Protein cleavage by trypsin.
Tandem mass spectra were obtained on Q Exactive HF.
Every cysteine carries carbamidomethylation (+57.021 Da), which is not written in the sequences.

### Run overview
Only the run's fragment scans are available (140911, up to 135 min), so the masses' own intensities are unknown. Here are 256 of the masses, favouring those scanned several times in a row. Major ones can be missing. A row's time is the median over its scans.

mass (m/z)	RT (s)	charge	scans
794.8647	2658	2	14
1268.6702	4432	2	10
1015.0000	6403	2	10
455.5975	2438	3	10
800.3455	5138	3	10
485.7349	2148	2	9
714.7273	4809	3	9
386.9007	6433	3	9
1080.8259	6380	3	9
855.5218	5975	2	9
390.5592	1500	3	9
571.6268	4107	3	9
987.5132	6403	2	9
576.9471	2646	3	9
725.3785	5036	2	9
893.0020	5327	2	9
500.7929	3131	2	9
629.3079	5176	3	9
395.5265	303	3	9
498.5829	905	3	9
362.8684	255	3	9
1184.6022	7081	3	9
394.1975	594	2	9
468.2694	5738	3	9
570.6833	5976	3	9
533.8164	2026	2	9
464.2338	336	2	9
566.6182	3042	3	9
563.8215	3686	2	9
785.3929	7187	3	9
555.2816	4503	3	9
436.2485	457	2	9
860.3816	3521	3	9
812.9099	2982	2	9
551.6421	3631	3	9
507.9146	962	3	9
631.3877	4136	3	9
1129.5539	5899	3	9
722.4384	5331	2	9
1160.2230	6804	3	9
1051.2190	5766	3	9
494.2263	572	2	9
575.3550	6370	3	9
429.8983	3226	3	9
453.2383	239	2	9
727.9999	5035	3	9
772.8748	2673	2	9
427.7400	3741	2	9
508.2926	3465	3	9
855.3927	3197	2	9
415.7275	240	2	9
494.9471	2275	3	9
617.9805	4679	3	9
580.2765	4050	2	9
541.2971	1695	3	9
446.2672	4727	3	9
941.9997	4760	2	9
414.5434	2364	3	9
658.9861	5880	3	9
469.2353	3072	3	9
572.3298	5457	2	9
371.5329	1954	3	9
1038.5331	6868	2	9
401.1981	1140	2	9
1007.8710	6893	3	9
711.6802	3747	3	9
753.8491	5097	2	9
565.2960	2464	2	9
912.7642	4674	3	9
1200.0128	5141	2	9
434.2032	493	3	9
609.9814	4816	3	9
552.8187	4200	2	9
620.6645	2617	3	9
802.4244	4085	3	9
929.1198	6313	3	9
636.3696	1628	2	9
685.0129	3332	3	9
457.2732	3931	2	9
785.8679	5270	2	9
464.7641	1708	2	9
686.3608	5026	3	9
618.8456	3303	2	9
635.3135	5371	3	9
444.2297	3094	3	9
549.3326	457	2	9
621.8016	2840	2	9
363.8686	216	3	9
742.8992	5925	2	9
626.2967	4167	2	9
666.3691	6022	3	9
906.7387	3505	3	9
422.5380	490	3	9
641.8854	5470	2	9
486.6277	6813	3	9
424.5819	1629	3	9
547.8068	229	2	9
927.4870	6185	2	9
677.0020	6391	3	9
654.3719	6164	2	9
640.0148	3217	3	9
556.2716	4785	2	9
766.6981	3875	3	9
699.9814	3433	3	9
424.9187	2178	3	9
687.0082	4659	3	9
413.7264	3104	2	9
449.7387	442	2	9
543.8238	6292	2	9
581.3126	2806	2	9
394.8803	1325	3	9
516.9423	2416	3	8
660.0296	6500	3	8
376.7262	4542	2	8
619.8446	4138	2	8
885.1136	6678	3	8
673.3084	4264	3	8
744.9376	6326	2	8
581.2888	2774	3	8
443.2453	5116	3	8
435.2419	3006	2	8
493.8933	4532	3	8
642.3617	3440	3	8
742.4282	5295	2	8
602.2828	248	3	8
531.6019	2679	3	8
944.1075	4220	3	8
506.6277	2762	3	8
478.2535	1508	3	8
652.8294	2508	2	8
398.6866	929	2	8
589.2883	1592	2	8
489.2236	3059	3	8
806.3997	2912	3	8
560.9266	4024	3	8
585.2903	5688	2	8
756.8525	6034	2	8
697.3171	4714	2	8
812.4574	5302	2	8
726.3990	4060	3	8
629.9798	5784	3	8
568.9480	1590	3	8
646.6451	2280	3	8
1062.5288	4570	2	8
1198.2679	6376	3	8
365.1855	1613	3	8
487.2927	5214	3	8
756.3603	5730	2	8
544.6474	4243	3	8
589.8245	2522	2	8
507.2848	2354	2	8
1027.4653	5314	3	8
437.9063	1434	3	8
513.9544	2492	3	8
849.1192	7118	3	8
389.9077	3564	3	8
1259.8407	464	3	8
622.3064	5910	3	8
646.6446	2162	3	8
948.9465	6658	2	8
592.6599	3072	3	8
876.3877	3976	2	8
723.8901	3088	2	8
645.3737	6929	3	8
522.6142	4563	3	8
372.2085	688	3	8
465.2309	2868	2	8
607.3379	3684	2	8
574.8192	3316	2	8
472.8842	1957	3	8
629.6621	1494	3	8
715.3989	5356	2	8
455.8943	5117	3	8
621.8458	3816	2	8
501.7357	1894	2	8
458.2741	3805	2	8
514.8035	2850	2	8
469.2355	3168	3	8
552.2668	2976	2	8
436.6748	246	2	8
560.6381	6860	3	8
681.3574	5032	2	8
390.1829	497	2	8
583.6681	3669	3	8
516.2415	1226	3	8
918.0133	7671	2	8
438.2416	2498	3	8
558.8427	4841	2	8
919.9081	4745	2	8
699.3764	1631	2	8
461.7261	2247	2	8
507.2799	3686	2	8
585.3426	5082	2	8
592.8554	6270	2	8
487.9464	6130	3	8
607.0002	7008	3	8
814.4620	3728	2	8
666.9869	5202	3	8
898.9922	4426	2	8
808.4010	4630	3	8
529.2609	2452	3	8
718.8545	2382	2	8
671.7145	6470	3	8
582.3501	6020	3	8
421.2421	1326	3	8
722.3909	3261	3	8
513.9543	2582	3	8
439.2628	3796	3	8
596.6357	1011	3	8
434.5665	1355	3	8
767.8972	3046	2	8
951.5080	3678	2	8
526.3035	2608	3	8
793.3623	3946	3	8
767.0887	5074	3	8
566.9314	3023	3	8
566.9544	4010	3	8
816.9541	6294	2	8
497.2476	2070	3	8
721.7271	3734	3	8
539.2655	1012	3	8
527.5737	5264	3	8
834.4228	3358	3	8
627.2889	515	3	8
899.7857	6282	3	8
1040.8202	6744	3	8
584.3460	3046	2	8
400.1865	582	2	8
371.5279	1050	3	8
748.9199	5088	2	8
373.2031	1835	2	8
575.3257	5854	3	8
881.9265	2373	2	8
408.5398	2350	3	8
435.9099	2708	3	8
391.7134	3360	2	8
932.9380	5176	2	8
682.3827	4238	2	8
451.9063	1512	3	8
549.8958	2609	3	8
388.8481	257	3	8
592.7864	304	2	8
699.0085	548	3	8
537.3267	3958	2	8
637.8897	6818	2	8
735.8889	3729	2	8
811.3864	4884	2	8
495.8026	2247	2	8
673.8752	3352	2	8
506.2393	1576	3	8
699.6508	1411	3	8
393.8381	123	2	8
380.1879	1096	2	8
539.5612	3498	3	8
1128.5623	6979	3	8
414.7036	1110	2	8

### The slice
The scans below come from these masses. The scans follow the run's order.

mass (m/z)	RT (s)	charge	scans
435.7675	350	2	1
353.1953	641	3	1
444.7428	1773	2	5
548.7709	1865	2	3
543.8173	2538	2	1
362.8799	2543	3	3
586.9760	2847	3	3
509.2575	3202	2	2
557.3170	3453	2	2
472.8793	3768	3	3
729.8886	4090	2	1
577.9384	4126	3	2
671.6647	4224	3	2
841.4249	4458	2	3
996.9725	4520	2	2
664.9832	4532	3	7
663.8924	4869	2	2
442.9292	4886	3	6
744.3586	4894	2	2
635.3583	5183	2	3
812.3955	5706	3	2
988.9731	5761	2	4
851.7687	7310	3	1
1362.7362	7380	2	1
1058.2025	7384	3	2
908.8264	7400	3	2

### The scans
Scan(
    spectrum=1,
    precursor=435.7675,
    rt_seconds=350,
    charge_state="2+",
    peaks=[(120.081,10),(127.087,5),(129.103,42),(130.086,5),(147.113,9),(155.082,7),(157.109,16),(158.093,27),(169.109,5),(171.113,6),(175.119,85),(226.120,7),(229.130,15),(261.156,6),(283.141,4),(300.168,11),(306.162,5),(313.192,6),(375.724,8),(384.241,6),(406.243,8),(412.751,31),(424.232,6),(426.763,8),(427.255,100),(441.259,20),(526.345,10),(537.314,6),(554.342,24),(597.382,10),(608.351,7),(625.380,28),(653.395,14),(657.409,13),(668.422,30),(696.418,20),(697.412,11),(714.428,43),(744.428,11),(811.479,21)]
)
Putative IDs:
1. RGGAVIAAR (confident)
Marked peaks: y1-H2O 157.109, y1-NH3 158.093, int AV 171.113, y1 175.119, y2-NH3 229.130, y3-NH3 300.168, b7^2+ 313.192, b5-NH3 424.232, precursor-H2O^2+ 426.763, precursor-NH3^2+ 427.255, b5 441.259, a6 526.345, b6-NH3 537.314, b6 554.342, a7 597.382, b7-NH3 608.351, b7 625.380, y7 657.409, a8 668.422, b8 696.418, y8 714.428

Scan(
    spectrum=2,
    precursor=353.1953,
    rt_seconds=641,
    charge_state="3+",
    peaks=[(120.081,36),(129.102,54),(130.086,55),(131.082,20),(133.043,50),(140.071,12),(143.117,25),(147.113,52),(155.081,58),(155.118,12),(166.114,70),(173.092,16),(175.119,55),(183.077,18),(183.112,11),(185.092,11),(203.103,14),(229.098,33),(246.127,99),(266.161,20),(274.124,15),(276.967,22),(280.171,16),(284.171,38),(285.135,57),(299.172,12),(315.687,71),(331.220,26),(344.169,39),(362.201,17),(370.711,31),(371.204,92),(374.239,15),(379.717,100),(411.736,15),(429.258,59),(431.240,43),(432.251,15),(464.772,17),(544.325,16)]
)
Putative IDs: none found

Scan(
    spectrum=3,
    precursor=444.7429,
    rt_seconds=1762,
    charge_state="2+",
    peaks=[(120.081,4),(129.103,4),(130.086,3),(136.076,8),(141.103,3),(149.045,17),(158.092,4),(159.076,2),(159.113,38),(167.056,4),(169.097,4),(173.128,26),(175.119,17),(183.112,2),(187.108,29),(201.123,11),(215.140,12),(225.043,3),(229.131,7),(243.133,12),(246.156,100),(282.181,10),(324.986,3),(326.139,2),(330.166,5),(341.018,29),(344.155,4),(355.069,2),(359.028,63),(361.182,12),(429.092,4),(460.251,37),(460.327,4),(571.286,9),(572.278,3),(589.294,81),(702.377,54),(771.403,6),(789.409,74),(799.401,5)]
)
Putative IDs:
1. VSIEVDAR (confident)
Marked peaks: y1-NH3 158.092, a2 159.113, b2-H2O 169.097, int SI-CO 173.128, y1 175.119, int SI-H2O 183.112, b2 187.108, int SI 201.123, int IE-CO 215.140, y2-NH3 229.131, int IE 243.133, y2 246.156, b3-H2O 282.181, int SIE 330.166, y3-NH3 344.155, y3 361.182, y4 460.251, y5-H2O 571.286, y5 589.294, y6 702.377, y7-H2O 771.403, y7 789.409

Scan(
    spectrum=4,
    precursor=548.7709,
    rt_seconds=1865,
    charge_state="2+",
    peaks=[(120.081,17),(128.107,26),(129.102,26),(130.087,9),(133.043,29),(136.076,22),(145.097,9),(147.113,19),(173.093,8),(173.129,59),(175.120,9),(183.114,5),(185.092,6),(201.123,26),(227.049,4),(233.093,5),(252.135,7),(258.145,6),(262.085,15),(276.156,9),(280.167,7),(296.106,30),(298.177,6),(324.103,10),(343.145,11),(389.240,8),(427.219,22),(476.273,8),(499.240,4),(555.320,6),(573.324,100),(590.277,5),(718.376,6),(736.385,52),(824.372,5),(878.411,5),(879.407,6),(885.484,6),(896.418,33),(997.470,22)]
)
Putative IDs: unassigned

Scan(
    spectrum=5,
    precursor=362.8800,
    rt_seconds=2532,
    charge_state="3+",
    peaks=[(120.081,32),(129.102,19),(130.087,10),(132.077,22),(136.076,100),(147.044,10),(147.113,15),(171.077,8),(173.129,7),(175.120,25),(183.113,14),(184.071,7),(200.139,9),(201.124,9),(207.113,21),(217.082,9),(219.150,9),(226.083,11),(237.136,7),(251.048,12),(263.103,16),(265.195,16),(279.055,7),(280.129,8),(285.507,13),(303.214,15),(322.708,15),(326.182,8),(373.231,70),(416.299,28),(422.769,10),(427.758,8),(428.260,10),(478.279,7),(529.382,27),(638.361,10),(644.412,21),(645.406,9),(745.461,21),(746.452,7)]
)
Putative IDs:
1. NQVTDLLKR (confident)
Marked peaks: int VT-CO 173.129, y1 175.120, int VT-H2O 183.113, y3-NH3^2+ 200.139, int VT 201.124, int TD 217.082, b2-NH3 226.083, y4^2+ 265.195, y2 303.214, y5^2+ 322.708, y6^2+ 373.231, y3 416.299, y7^2+ 422.769, y8-NH3^2+ 478.279, y4 529.382, y5 644.412, y6 745.461

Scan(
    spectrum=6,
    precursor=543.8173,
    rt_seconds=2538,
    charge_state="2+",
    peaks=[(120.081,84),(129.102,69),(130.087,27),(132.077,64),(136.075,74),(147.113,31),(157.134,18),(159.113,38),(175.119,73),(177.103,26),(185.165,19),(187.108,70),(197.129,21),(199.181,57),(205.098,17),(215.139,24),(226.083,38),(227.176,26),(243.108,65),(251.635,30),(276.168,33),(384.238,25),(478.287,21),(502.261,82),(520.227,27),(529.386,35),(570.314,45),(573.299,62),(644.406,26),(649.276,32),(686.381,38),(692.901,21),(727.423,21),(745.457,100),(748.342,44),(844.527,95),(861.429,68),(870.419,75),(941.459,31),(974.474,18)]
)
The same neutral mass as scan 5, at another charge and at about the same time. Recurring here: scan 5's y1, y4, y5 and y6.
Putative IDs:
1. NQVTDLLKR (confident)
Marked peaks: y1 175.119, b2-NH3 226.083, b2 243.108, y8-NH3^2+ 478.287, y4 529.386, y5 644.406, y6 745.457, y7 844.527

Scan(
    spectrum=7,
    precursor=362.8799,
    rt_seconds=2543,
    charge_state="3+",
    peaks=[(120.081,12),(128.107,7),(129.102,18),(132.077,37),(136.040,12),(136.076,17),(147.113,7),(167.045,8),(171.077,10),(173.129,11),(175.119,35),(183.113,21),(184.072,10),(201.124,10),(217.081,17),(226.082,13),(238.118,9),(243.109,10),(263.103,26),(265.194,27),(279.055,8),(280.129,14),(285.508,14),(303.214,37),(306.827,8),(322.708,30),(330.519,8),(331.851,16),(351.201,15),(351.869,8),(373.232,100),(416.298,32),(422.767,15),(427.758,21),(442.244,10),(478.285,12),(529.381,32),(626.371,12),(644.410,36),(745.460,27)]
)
The same precursor as scan 5 and at about the same time. Shared peaks include that scan's y3, y4, y4^2+, y5, y5^2+, y6, y6^2+ and y7^2+.
Putative IDs:
1. NQVTDLLKR (confident)
Marked peaks: int VT-CO 173.129, y1 175.119, int VT-H2O 183.113, int VT 201.124, int TD 217.081, b2-NH3 226.082, b2 243.109, y4^2+ 265.194, y2 303.214, y5^2+ 322.708, y6^2+ 373.232, y3 416.298, y7^2+ 422.767, y8-NH3^2+ 478.285, y4 529.381, y5 644.410, y6 745.460

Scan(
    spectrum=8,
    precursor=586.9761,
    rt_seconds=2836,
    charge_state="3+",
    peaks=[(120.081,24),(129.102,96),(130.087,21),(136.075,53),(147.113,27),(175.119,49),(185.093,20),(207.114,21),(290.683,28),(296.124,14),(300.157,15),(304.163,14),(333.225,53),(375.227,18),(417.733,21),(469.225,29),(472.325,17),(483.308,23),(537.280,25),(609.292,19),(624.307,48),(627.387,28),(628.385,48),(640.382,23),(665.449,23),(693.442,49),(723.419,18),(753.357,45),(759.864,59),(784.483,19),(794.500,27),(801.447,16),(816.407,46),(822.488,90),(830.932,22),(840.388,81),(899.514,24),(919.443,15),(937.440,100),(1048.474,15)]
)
Putative IDs:
1. VGGRIPIEPSESFQSR (confident)
Marked peaks: immonium F 120.081, a2 129.102, y1 175.119, int PS 185.093, b6^2+ 290.683, y8^2+ 469.225, b5 483.308, y4 537.280, y5 624.307, a7 665.449, b7 693.442, y6 753.357, b8 822.488, y7 840.388, y8 937.440, y9-H2O 1048.474

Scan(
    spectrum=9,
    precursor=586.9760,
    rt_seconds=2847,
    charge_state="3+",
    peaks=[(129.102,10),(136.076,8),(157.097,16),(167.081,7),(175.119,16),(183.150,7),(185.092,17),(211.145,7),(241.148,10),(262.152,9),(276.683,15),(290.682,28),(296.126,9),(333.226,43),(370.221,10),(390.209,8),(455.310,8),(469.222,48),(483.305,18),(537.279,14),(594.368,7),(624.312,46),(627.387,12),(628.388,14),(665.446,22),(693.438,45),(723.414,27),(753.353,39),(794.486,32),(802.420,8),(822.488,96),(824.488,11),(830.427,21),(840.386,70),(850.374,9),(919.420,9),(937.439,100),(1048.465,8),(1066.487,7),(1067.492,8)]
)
Same precursor as scan 8 and at about the same time. The peaks in common include scan 8's b8, y1, y4, y5, y6, y7, y8 and y8^2+.
Putative IDs:
1. VGGRIPIEPSESFQSR (confident)
Marked peaks: a2 129.102, b2 157.097, int PS-H2O 167.081, y1 175.119, int IP-CO 183.150, int PS 185.092, int IP 211.145, y2 262.152, b6^2+ 290.682, b4 370.221, y3 390.209, a5 455.310, y8^2+ 469.222, b5 483.305, y4 537.279, y5 624.312, a7 665.446, b7 693.438, y6 753.353, a8 794.486, b8 822.488, y15^2+ 830.427, y7 840.386, y8-H2O 919.420, y8 937.439, y9-H2O 1048.465, y9 1066.487, y9 M+1 1067.492

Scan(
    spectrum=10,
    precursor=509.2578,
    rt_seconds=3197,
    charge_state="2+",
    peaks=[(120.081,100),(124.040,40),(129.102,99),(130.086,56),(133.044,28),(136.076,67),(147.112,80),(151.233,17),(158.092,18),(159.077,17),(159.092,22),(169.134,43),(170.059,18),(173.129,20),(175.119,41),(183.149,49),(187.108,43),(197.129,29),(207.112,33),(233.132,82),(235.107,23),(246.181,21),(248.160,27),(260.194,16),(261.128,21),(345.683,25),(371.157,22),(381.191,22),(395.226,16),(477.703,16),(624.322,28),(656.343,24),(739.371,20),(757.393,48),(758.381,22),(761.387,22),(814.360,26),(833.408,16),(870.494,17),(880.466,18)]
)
Putative IDs:
1. M[Oxidation]LTGGFFTK (probable)
Marked peaks: immonium F 120.081, y1-H2O 129.102, y1-NH3 130.086, y1 147.112, b2-CH4SO 197.129, a2 233.132, y2 248.160, b2 261.128, y3 395.226, y6 656.343, y7-H2O 739.371, y7 757.393

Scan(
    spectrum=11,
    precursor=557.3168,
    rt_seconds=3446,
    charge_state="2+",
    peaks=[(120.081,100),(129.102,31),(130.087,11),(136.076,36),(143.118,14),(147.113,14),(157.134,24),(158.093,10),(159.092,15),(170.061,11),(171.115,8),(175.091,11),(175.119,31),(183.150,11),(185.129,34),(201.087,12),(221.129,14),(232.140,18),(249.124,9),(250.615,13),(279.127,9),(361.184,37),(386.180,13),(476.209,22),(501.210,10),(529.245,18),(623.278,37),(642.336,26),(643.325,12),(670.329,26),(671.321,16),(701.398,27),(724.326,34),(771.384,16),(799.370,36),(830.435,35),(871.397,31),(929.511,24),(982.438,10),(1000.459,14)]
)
Putative IDs:
1. LAVENADLLR (probable)
Marked peaks: a2 157.134, y1-NH3 158.093, y1 175.119, b2 185.129, y6 701.398, y7 830.435, y8 929.511

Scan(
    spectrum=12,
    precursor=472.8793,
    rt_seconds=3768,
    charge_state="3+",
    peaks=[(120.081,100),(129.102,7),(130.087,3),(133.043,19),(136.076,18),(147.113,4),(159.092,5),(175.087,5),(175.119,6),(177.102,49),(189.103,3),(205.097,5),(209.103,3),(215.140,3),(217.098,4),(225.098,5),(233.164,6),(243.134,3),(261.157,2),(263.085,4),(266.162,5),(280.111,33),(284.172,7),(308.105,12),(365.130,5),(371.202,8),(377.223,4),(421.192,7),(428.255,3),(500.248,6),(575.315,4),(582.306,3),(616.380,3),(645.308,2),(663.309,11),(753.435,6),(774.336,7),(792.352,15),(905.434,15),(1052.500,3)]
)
Putative IDs:
1. GFCFLEYESHK (confident)
Marked peaks: immonium F 120.081, y1-H2O 129.102, y1-NH3 130.087, immonium C(cam) 133.043, immonium Y 136.076, y1 147.113, a2 177.102, b2 205.097, int LE-CO 215.140, int SH 225.098, int LE 243.134, y2-H2O 266.162, int FC-CO 280.111, y2 284.172, int FC 308.105, b3 365.130, y3 371.202, int CFL 421.192, y4 500.248, y5-H2O 645.308, y5 663.309, y6-H2O 774.336, y6 792.352, y7 905.434, y8 1052.500

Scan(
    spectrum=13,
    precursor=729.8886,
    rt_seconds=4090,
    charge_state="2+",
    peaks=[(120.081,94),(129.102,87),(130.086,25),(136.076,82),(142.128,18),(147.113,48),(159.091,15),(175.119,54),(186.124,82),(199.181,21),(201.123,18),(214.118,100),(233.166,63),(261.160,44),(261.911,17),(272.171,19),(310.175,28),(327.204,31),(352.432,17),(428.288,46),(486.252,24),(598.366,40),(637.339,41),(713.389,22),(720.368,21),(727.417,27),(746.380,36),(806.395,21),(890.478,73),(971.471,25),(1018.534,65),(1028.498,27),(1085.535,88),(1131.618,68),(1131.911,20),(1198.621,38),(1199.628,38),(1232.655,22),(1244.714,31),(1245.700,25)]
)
Putative IDs:
1. FILGGPQGDAGLTGR (probable)
Marked peaks: immonium F 120.081, y1 175.119, a2 233.166, b2 261.160, y10^2+ 486.252, y8 746.380, y12 1085.535, y13 1198.621, y13 M+1 1199.628

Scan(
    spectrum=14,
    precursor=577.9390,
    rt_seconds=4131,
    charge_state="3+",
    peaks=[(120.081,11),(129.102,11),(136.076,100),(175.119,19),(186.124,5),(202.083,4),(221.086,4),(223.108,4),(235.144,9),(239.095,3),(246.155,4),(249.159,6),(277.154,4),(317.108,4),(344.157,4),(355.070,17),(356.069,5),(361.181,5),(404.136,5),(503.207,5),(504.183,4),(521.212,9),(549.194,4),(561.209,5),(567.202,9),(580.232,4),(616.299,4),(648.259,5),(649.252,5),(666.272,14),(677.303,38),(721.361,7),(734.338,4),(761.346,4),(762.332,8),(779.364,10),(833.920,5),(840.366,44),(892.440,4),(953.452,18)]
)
Putative IDs:
1. YSNSDVIIYVGCGER (confident)
Marked peaks: immonium Y 136.076, y1 175.119, int SN 202.083, a2 223.108, int IY-CO 249.159, int IY 277.154, int NSD 317.108, y3-NH3 344.157, y3 361.181, y4-H2O 503.207, y4-NH3 504.183, y4 521.212, b5-H2O 549.194, y5-NH3 561.209, b5 567.202, b6-H2O 648.259, b6-NH3 649.252, b6 666.272, y6 677.303, b7-H2O 761.346, b7-NH3 762.332, b7 779.364, y7 840.366, b8 892.440, y8 953.452

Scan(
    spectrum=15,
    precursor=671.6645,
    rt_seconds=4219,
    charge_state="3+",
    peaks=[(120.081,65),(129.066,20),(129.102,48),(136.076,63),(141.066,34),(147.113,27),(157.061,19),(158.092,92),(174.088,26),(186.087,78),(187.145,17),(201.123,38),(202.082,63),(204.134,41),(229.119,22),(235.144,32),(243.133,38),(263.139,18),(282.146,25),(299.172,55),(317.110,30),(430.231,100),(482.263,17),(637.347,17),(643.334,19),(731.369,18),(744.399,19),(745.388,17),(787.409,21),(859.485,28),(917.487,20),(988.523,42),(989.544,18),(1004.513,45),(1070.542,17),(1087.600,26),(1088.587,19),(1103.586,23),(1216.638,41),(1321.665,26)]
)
Putative IDs:
1. NSDIYVSMVSYTHQVAAK (probable)
Marked peaks: y1-H2O 129.102, immonium Y 136.076, y1 147.113, a2 174.088, y2-NH3 201.123, b2 202.082, int QVA 299.172, b3 317.110, y8 917.487, y9 1004.513, y10 1103.586, y12 1321.665

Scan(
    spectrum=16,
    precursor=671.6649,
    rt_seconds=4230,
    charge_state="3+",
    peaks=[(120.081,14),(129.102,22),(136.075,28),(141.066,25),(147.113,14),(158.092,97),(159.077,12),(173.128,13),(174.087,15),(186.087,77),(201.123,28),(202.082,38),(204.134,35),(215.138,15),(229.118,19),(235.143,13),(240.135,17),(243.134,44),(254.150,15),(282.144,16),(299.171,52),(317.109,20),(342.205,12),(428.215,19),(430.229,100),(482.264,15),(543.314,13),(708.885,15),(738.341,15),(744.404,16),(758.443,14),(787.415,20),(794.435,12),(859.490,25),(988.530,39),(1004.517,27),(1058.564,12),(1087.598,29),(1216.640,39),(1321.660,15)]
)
The same precursor as scan 15 and at about the same time. Shared peaks include that scan's b2, b3, y1, y9 and y12.
Putative IDs:
1. NSDIYVSMVSYTHQVAAK (probable)
Marked peaks: y1-H2O 129.102, immonium Y 136.075, y1 147.113, a2 174.087, y2-NH3 201.123, b2 202.082, b3 317.109, y9 1004.517, y12 1321.660

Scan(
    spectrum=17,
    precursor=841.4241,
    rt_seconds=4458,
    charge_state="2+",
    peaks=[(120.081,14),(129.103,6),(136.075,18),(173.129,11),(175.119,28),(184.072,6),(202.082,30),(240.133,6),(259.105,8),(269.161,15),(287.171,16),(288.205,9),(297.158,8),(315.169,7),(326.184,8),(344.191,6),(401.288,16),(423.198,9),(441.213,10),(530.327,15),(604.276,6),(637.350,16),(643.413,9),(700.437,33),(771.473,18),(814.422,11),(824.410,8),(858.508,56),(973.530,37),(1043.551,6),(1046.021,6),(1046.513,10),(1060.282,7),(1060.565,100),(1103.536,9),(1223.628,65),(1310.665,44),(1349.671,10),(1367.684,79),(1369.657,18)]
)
Putative IDs:
1. GGSLGSYSDSAGIEIIR (confident)
Marked peaks: immonium Y 136.075, y1 175.119, b3-H2O 184.072, b3 202.082, a4 287.171, y2 288.205, b4-H2O 297.158, b4 315.169, y3 401.288, b6-H2O 441.213, y4 530.327, b7-H2O 604.276, y5 643.413, y6 700.437, y7 771.473, y8 858.508, y9 973.530, y10 1060.565, y11 1223.628, y12 1310.665, y13-H2O 1349.671, y13 1367.684

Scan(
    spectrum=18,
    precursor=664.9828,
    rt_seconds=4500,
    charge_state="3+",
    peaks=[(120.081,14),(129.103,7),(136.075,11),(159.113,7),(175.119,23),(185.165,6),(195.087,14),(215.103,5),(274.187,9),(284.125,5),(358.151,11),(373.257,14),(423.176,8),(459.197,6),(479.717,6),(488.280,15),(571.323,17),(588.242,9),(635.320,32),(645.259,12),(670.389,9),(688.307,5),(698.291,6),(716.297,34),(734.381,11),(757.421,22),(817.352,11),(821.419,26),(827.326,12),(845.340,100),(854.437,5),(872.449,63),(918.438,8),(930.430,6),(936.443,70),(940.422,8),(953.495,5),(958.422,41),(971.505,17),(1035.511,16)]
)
Putative IDs:
1. GHYTEGAELVDSVM[Oxidation]DVVR (confident)
Marked peaks: immonium Y 136.075, y1 175.119, b2 195.087, int VD 215.103, y2 274.187, b3 358.151, y3 373.257, b8^2+ 423.176, b4 459.197, b9^2+ 479.717, y4 488.280, y5-CH4SO 571.323, b5 588.242, y5 635.320, b6 645.259, y6-CH4SO 670.389, a7 688.307, b7-H2O 698.291, b7 716.297, y6 734.381, y7-CH4SO 757.421, a8 817.352, y7 821.419, b8-H2O 827.326, b8 845.340, y8-CH4SO 872.449, y8-H2O 918.438, a9 930.430, y8 936.443, b9-H2O 940.422, b9 958.422, y9 1035.511

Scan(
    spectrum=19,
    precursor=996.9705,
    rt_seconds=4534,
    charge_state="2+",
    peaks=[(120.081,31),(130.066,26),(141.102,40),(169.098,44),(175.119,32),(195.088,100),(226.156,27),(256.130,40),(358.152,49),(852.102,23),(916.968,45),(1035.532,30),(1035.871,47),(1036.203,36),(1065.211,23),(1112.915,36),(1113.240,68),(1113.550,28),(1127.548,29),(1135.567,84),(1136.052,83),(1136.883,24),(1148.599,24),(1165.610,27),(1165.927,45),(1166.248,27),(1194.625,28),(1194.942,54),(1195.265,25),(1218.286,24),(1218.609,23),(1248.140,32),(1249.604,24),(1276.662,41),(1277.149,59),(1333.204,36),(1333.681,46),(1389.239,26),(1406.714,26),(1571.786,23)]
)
The same neutral mass as scan 18, in a different charge state. Shared peaks include scan 18's b2, b3 and y1.
Putative IDs:
1. GHYTEGAELVDSVM[Oxidation]DVVR (probable)
Marked peaks: y1 175.119, b2 195.088, b3 358.152, y10 1148.599, y15-CH4SO 1571.786

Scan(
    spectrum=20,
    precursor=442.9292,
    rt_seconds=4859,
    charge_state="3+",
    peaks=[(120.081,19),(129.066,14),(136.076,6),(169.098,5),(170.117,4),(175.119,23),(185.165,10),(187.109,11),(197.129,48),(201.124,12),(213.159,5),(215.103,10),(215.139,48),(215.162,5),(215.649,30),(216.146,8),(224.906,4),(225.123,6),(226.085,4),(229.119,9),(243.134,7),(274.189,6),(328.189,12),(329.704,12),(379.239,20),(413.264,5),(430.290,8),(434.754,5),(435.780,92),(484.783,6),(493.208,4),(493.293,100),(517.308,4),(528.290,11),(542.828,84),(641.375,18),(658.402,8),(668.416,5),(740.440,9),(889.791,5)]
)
Putative IDs:
1. EIVDLVLDRVR (confident)
Marked peaks: y1 175.119, int IV-CO 185.165, int VD-CO 187.109, int DL-CO 201.124, int IV 213.159, int VD 215.103, a2 215.139, y3^2+ 215.649, b2-H2O 225.123, int DL 229.119, b2 243.134, y2 274.189, int IVD 328.189, y5^2+ 329.704, y6^2+ 379.239, y3-NH3 413.264, y3 430.290, y7^2+ 435.780, y8-NH3^2+ 484.783, y8^2+ 493.293, y4-NH3 528.290, y9^2+ 542.828, y5-NH3 641.375, y5 658.402, y6-NH3 740.440

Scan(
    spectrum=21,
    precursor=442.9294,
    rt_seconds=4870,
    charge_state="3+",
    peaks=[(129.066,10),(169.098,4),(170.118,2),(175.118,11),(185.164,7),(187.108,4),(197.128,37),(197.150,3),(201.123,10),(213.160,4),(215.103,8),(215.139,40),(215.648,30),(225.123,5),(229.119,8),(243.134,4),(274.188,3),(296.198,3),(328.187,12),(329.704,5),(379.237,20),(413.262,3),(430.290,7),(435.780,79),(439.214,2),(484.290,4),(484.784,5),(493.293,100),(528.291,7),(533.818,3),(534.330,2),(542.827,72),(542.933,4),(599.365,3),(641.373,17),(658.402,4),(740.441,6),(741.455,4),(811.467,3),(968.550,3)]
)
Same precursor as scan 20 and at about the same time. The peaks in common include that scan's y3, y3^2+, y5, y5^2+, y6^2+, y7^2+, y8^2+ and y9^2+.
Putative IDs:
1. EIVDLVLDRVR (confident)
Marked peaks: y1 175.118, int IV-CO 185.164, int VD-CO 187.108, int DL-CO 201.123, int IV 213.160, int VD 215.103, a2 215.139, y3^2+ 215.648, b2-H2O 225.123, int DL 229.119, b2 243.134, y2 274.188, int IVD 328.187, y5^2+ 329.704, y6^2+ 379.237, y3-NH3 413.262, y3 430.290, y7^2+ 435.780, b4-H2O 439.214, y8-H2O^2+ 484.290, y8-NH3^2+ 484.784, y8^2+ 493.293, y4-NH3 528.291, y9-H2O^2+ 533.818, y9^2+ 542.827, y10^2+ 599.365, y5-NH3 641.373, y5 658.402, y6-NH3 740.441, y8-NH3 968.550

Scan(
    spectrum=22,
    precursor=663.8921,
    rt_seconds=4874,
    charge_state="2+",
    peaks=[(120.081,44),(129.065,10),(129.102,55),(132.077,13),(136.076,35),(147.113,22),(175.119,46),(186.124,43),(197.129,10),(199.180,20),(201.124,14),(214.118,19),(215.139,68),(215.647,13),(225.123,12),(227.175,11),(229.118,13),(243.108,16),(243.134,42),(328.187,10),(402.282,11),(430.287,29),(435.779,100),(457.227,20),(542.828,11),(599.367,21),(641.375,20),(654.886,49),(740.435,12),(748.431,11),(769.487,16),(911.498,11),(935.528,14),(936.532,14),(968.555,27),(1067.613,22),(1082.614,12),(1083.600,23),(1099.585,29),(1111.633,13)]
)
Same neutral mass as scan 21, at another charge and at about the same time. Shared peaks include scan 21's b2, y1, y3, y7^2+, y9^2+ and y10^2+.
Putative IDs:
1. EIVDLVLDRVR (confident)
Marked peaks: y1 175.119, int DL-CO 201.124, a2 215.139, b2-H2O 225.123, int DL 229.118, b2 243.134, int IVD 328.187, y3 430.287, y7^2+ 435.779, b4 457.227, y9^2+ 542.828, y10^2+ 599.367, y5-NH3 641.375, precursor-H2O^2+ 654.886, y6-NH3 740.435, y8-NH3 968.555, y9-NH3 1067.613

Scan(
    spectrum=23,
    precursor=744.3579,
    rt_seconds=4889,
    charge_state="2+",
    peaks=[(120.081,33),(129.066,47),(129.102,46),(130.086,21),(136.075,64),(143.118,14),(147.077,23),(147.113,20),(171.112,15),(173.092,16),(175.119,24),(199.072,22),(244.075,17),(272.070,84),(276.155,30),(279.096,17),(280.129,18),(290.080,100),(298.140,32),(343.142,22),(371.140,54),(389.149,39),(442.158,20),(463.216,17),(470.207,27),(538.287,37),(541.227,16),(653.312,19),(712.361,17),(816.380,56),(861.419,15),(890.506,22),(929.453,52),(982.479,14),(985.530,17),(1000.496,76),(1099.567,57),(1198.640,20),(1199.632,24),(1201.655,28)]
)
Putative IDs:
1. ECVVALYDYVEK (confident)
Marked peaks: y1-H2O 129.102, y1-NH3 130.086, immonium Y 136.075, int VA-CO 143.118, y1 147.113, int VA 171.112, b2-H2O 272.070, y2 276.155, int YD 279.096, b2 290.080, b3-H2O 371.140, b3 389.149, int YDY 442.158, int ALYD 463.216, b4-H2O 470.207, y4 538.287, int YDYV 541.227, y5 653.312, y6 816.380, y7 929.453, y8-H2O 982.479, y8 1000.496, y9 1099.567, y10 1198.640

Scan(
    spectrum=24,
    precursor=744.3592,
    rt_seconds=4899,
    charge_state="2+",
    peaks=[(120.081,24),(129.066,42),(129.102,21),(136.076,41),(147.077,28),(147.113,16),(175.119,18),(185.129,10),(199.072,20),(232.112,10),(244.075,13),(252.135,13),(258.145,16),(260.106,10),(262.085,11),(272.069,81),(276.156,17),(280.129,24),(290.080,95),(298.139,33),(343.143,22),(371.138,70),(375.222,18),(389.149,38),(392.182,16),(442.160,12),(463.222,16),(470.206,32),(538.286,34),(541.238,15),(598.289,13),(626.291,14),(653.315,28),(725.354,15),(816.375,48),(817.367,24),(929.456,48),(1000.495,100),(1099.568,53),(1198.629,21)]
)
Same precursor as scan 23 and at about the same time. The peaks in common include scan 23's y2, y4, y5, y6, y7, y8, y9 and y10.
Putative IDs:
1. ECVVALYDYVEK (confident)
Marked peaks: y1-H2O 129.102, immonium Y 136.076, y1 147.113, int AL 185.129, int CV-CO 232.112, y2-H2O 258.145, int CV 260.106, a2 262.085, b2-H2O 272.069, y2 276.156, b2 290.080, b3-H2O 371.138, y3 375.222, b3 389.149, int LYD 392.182, int YDY 442.160, b4-H2O 470.206, y4 538.286, b5-H2O 541.238, y5 653.315, y6 816.375, y7 929.456, y8 1000.495, y9 1099.568, y10 1198.629

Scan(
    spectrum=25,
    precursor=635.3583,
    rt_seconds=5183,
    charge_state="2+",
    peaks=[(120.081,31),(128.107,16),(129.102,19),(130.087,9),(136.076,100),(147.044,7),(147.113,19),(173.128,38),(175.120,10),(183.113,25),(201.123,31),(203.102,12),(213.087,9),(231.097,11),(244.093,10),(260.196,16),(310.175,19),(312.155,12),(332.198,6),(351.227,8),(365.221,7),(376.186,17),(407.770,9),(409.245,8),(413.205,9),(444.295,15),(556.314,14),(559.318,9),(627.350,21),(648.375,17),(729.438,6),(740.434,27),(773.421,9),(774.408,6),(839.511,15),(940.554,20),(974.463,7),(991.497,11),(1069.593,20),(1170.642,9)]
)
Putative IDs:
1. VTETVLAFVYK (confident)
Marked peaks: immonium F 120.081, y1-H2O 129.102, y1-NH3 130.087, immonium Y 136.076, y1 147.113, a2 173.128, b2-H2O 183.113, b2 201.123, int TE-CO 203.102, int TE-H2O 213.087, int TE 231.097, y2 310.175, b3-H2O 312.155, int LAF 332.198, y3 409.245, b4-H2O 413.205, y4 556.314, y5 627.350, y6 740.434, y7 839.511, y8 940.554, y9 1069.593, y10 1170.642

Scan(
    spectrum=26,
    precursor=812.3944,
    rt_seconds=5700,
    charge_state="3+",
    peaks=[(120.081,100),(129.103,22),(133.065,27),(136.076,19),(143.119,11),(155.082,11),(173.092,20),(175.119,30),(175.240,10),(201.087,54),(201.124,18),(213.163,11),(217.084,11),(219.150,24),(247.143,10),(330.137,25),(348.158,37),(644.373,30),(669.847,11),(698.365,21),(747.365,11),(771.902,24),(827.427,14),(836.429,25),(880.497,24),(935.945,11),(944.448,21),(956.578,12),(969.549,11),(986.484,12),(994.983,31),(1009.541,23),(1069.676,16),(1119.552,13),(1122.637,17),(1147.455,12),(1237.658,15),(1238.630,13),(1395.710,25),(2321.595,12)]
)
Putative IDs:
1. EAFVTSEEFGTDLEHVEVLQR (confident)
Marked peaks: immonium F 120.081, a2 173.092, y1 175.119, b2 201.087, int VT 201.124, int SE 217.084, int FV-CO 219.150, int FV 247.143, b3 348.158, y5 644.373, y11^2+ 669.847, y12^2+ 698.365, y13^2+ 771.902, y14-H2O^2+ 827.427, y14^2+ 836.429, y7 880.497, y16-NH3^2+ 935.945, y16^2+ 944.448, y17-NH3^2+ 986.484, y17^2+ 994.983, y8 1009.541, y9 1122.637, y10 1237.658, y12 1395.710

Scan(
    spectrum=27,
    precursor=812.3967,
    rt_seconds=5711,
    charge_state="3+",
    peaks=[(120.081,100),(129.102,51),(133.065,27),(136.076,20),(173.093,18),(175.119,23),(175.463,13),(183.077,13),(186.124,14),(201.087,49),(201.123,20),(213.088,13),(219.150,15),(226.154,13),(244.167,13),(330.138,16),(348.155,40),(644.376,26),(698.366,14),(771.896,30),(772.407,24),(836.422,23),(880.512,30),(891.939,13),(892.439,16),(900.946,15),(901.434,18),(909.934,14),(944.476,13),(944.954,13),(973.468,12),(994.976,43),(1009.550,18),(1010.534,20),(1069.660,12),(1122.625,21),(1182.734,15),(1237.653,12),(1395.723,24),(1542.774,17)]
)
Same precursor as scan 26 and at about the same time. Shared peaks include scan 26's y8, y9, y10, y12, y12^2+, y13^2+, y14^2+ and y17^2+.
Putative IDs:
1. EAFVTSEEFGTDLEHVEVLQR (confident)
Marked peaks: immonium F 120.081, a2 173.093, y1 175.119, b2-H2O 183.077, b2 201.087, int VT 201.123, b3-H2O 330.138, b3 348.155, y5 644.376, y12^2+ 698.366, y13^2+ 771.896, y14^2+ 836.422, y7 880.512, y15-H2O^2+ 891.939, y15-NH3^2+ 892.439, y15^2+ 900.946, y16^2+ 944.476, y17^2+ 994.976, y8 1009.550, y9 1122.625, y10 1237.653, y12 1395.723, y13 1542.774

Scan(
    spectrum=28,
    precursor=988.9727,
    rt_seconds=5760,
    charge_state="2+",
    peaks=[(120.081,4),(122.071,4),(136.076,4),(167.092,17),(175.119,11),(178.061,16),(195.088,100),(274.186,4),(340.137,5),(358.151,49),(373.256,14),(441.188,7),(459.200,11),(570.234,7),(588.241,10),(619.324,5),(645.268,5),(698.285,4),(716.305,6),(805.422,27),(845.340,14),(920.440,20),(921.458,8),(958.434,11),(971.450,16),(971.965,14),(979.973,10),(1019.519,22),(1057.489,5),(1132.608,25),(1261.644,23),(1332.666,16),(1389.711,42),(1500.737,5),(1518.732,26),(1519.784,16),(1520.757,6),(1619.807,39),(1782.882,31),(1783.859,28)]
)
Compared with scan 19, the neutral mass is about 16.00 Da lighter. Shared peaks include scan 19's b2, b3 and y1. Shifted by that mass: scan 19's y10 to 1132.608.
Putative IDs:
1. GHYTEGAELVDSVMDVVR (confident)
Marked peaks: immonium Y 136.076, a2 167.092, y1 175.119, b2 195.088, y2 274.186, b3-H2O 340.137, b3 358.151, y3 373.256, b4-H2O 441.188, b4 459.200, b5-H2O 570.234, b5 588.241, y5 619.324, b6 645.268, b7-H2O 698.285, b7 716.305, y7 805.422, b8 845.340, y8 920.440, b9 958.434, precursor-H2O^2+ 979.973, y9 1019.519, b10 1057.489, y10 1132.608, y11 1261.644, y12 1332.666, y13 1389.711, y14-H2O 1500.737, y14 1518.732, y15 1619.807, y16 1782.882

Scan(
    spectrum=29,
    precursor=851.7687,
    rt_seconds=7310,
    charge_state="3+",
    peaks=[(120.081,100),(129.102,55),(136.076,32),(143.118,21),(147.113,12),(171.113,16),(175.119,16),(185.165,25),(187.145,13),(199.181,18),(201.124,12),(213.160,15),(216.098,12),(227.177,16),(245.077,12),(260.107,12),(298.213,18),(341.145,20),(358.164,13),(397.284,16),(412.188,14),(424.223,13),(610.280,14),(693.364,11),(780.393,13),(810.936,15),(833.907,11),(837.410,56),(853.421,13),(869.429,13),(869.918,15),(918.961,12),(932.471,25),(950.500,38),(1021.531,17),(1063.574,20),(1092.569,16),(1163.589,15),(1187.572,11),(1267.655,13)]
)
Putative IDs:
1. LLAVIGDEDTCVGFLLGGIGEYNK (confident)
Marked peaks: immonium F 120.081, y1-H2O 129.102, immonium Y 136.076, int AV-CO 143.118, y1 147.113, int AV 171.113, int VI-CO 185.165, a2 199.181, int VI 213.160, b2 227.177, int DE 245.077, int CV 260.107, b3 298.213, b4 397.284, y3 424.223, y5 610.280, y7 780.393, y8 837.410, y9-H2O 932.471, y9 950.500, y10 1063.574, b11 1187.572, y12 1267.655

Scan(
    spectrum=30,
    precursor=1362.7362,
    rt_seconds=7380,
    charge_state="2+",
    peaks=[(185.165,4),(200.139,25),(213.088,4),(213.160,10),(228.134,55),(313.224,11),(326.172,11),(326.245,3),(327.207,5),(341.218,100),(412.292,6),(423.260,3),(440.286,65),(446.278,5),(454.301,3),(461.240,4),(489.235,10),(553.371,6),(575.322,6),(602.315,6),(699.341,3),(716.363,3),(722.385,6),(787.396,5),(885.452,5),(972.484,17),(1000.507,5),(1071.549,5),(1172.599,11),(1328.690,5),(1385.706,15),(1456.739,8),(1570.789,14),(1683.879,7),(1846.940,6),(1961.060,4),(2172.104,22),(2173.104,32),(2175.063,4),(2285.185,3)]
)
Putative IDs:
1. NILVIPDLYINAGGVTVSYFEWLK (confident)
Marked peaks: int LV-CO 185.165, a2 200.139, int PD 213.088, int LV 213.160, b2 228.134, a3 313.224, int IPD 326.172, int ILV 326.245, b3 341.218, a4 412.292, b4-NH3 423.260, b4 440.286, y3 446.278, int PDLY 489.235, b5 553.371, y4 575.322, int PDLYI 602.315, int PDLYIN 716.363, y5 722.385, y6 885.452, y7 972.484, y8 1071.549, y9 1172.599, y11 1328.690, y12 1385.706, y13 1456.739, y14 1570.789, y15 1683.879, y16 1846.940, y19 2172.104, y19 M+1 2173.104, y20 2285.185

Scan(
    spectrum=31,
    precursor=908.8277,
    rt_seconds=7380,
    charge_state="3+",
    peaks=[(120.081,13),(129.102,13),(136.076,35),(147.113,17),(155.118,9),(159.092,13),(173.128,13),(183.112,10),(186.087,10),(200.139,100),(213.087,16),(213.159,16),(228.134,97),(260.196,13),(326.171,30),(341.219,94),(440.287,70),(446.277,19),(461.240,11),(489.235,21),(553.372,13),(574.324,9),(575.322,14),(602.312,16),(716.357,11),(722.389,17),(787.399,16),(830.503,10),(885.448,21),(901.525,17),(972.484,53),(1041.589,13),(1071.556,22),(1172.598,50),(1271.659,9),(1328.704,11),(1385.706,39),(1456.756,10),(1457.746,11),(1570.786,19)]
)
Same neutral mass as scan 30, at another charge and at about the same time. Recurring here: scan 30's y6, y7, y8, y9, y11, y12, y13 and y14.
Putative IDs:
1. NILVIPDLYINAGGVTVSYFEWLK (confident)
Marked peaks: immonium F 120.081, y1-H2O 129.102, immonium Y 136.076, y1 147.113, immonium W 159.092, int NA 186.087, a2 200.139, int PD 213.087, int LV 213.159, b2 228.134, y2 260.196, int IPD 326.171, b3 341.219, b4 440.287, y3 446.277, int PDLY 489.235, b5 553.372, y4 575.322, y5 722.389, y6 885.448, y7 972.484, b9 1041.589, y8 1071.556, y9 1172.598, y10 1271.659, y11 1328.704, y12 1385.706, y13 1456.756, y14 1570.786

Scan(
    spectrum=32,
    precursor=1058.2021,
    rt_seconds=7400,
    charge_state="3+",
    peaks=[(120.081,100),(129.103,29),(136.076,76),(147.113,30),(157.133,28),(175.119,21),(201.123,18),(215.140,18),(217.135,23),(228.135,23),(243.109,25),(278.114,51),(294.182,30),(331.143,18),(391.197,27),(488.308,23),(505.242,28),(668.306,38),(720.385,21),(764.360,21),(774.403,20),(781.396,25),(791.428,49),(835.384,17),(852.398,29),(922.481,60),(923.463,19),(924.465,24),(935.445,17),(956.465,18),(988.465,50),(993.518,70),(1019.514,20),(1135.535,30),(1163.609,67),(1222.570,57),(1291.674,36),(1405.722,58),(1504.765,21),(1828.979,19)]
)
Putative IDs:
1. YNLNYIALDGSIGCLVNGAGLAMATMDIIK selected as M+1 (confident)
Marked peaks: y1-H2O 129.103, immonium Y 136.076, y1 147.113, int SI 201.123, int NL 228.135, int NGA 243.109, b2 278.114, int IGC 331.143, b3 391.197, y4 488.308, b4 505.242, b5 668.306, y6 720.385, b6-NH3 764.360, y7-NH3 774.403, b6 781.396, y7 791.428, y8 922.481, y9 993.518, y11 1163.609, y13 1291.674, y14 1405.722, y15 1504.765

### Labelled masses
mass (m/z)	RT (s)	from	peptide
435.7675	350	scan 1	RGGAVIAAR
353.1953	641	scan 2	no label
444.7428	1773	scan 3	VSIEVDAR
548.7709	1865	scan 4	no label
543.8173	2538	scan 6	NQVTDLLKR
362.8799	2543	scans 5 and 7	NQVTDLLKR
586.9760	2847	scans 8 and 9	VGGRIPIEPSESFQSR
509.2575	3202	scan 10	M[Oxidation]LTGGFFTK
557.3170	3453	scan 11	LAVENADLLR
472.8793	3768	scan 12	GFCFLEYESHK
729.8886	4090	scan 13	FILGGPQGDAGLTGR
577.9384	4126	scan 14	YSNSDVIIYVGCGER
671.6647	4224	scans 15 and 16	NSDIYVSMVSYTHQVAAK
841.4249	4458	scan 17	GGSLGSYSDSAGIEIIR
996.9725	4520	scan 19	GHYTEGAELVDSVM[Oxidation]DVVR
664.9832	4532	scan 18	GHYTEGAELVDSVM[Oxidation]DVVR
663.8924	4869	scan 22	EIVDLVLDRVR
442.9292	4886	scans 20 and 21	EIVDLVLDRVR
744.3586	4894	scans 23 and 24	ECVVALYDYVEK
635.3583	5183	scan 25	VTETVLAFVYK
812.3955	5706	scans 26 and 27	EAFVTSEEFGTDLEHVEVLQR
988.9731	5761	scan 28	GHYTEGAELVDSVMDVVR
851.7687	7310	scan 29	LLAVIGDEDTCVGFLLGGIGEYNK
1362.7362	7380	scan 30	NILVIPDLYINAGGVTVSYFEWLK
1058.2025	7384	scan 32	YNLNYIALDGSIGCLVNGAGLAMATMDIIK selected as M+1
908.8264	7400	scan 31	NILVIPDLYINAGGVTVSYFEWLK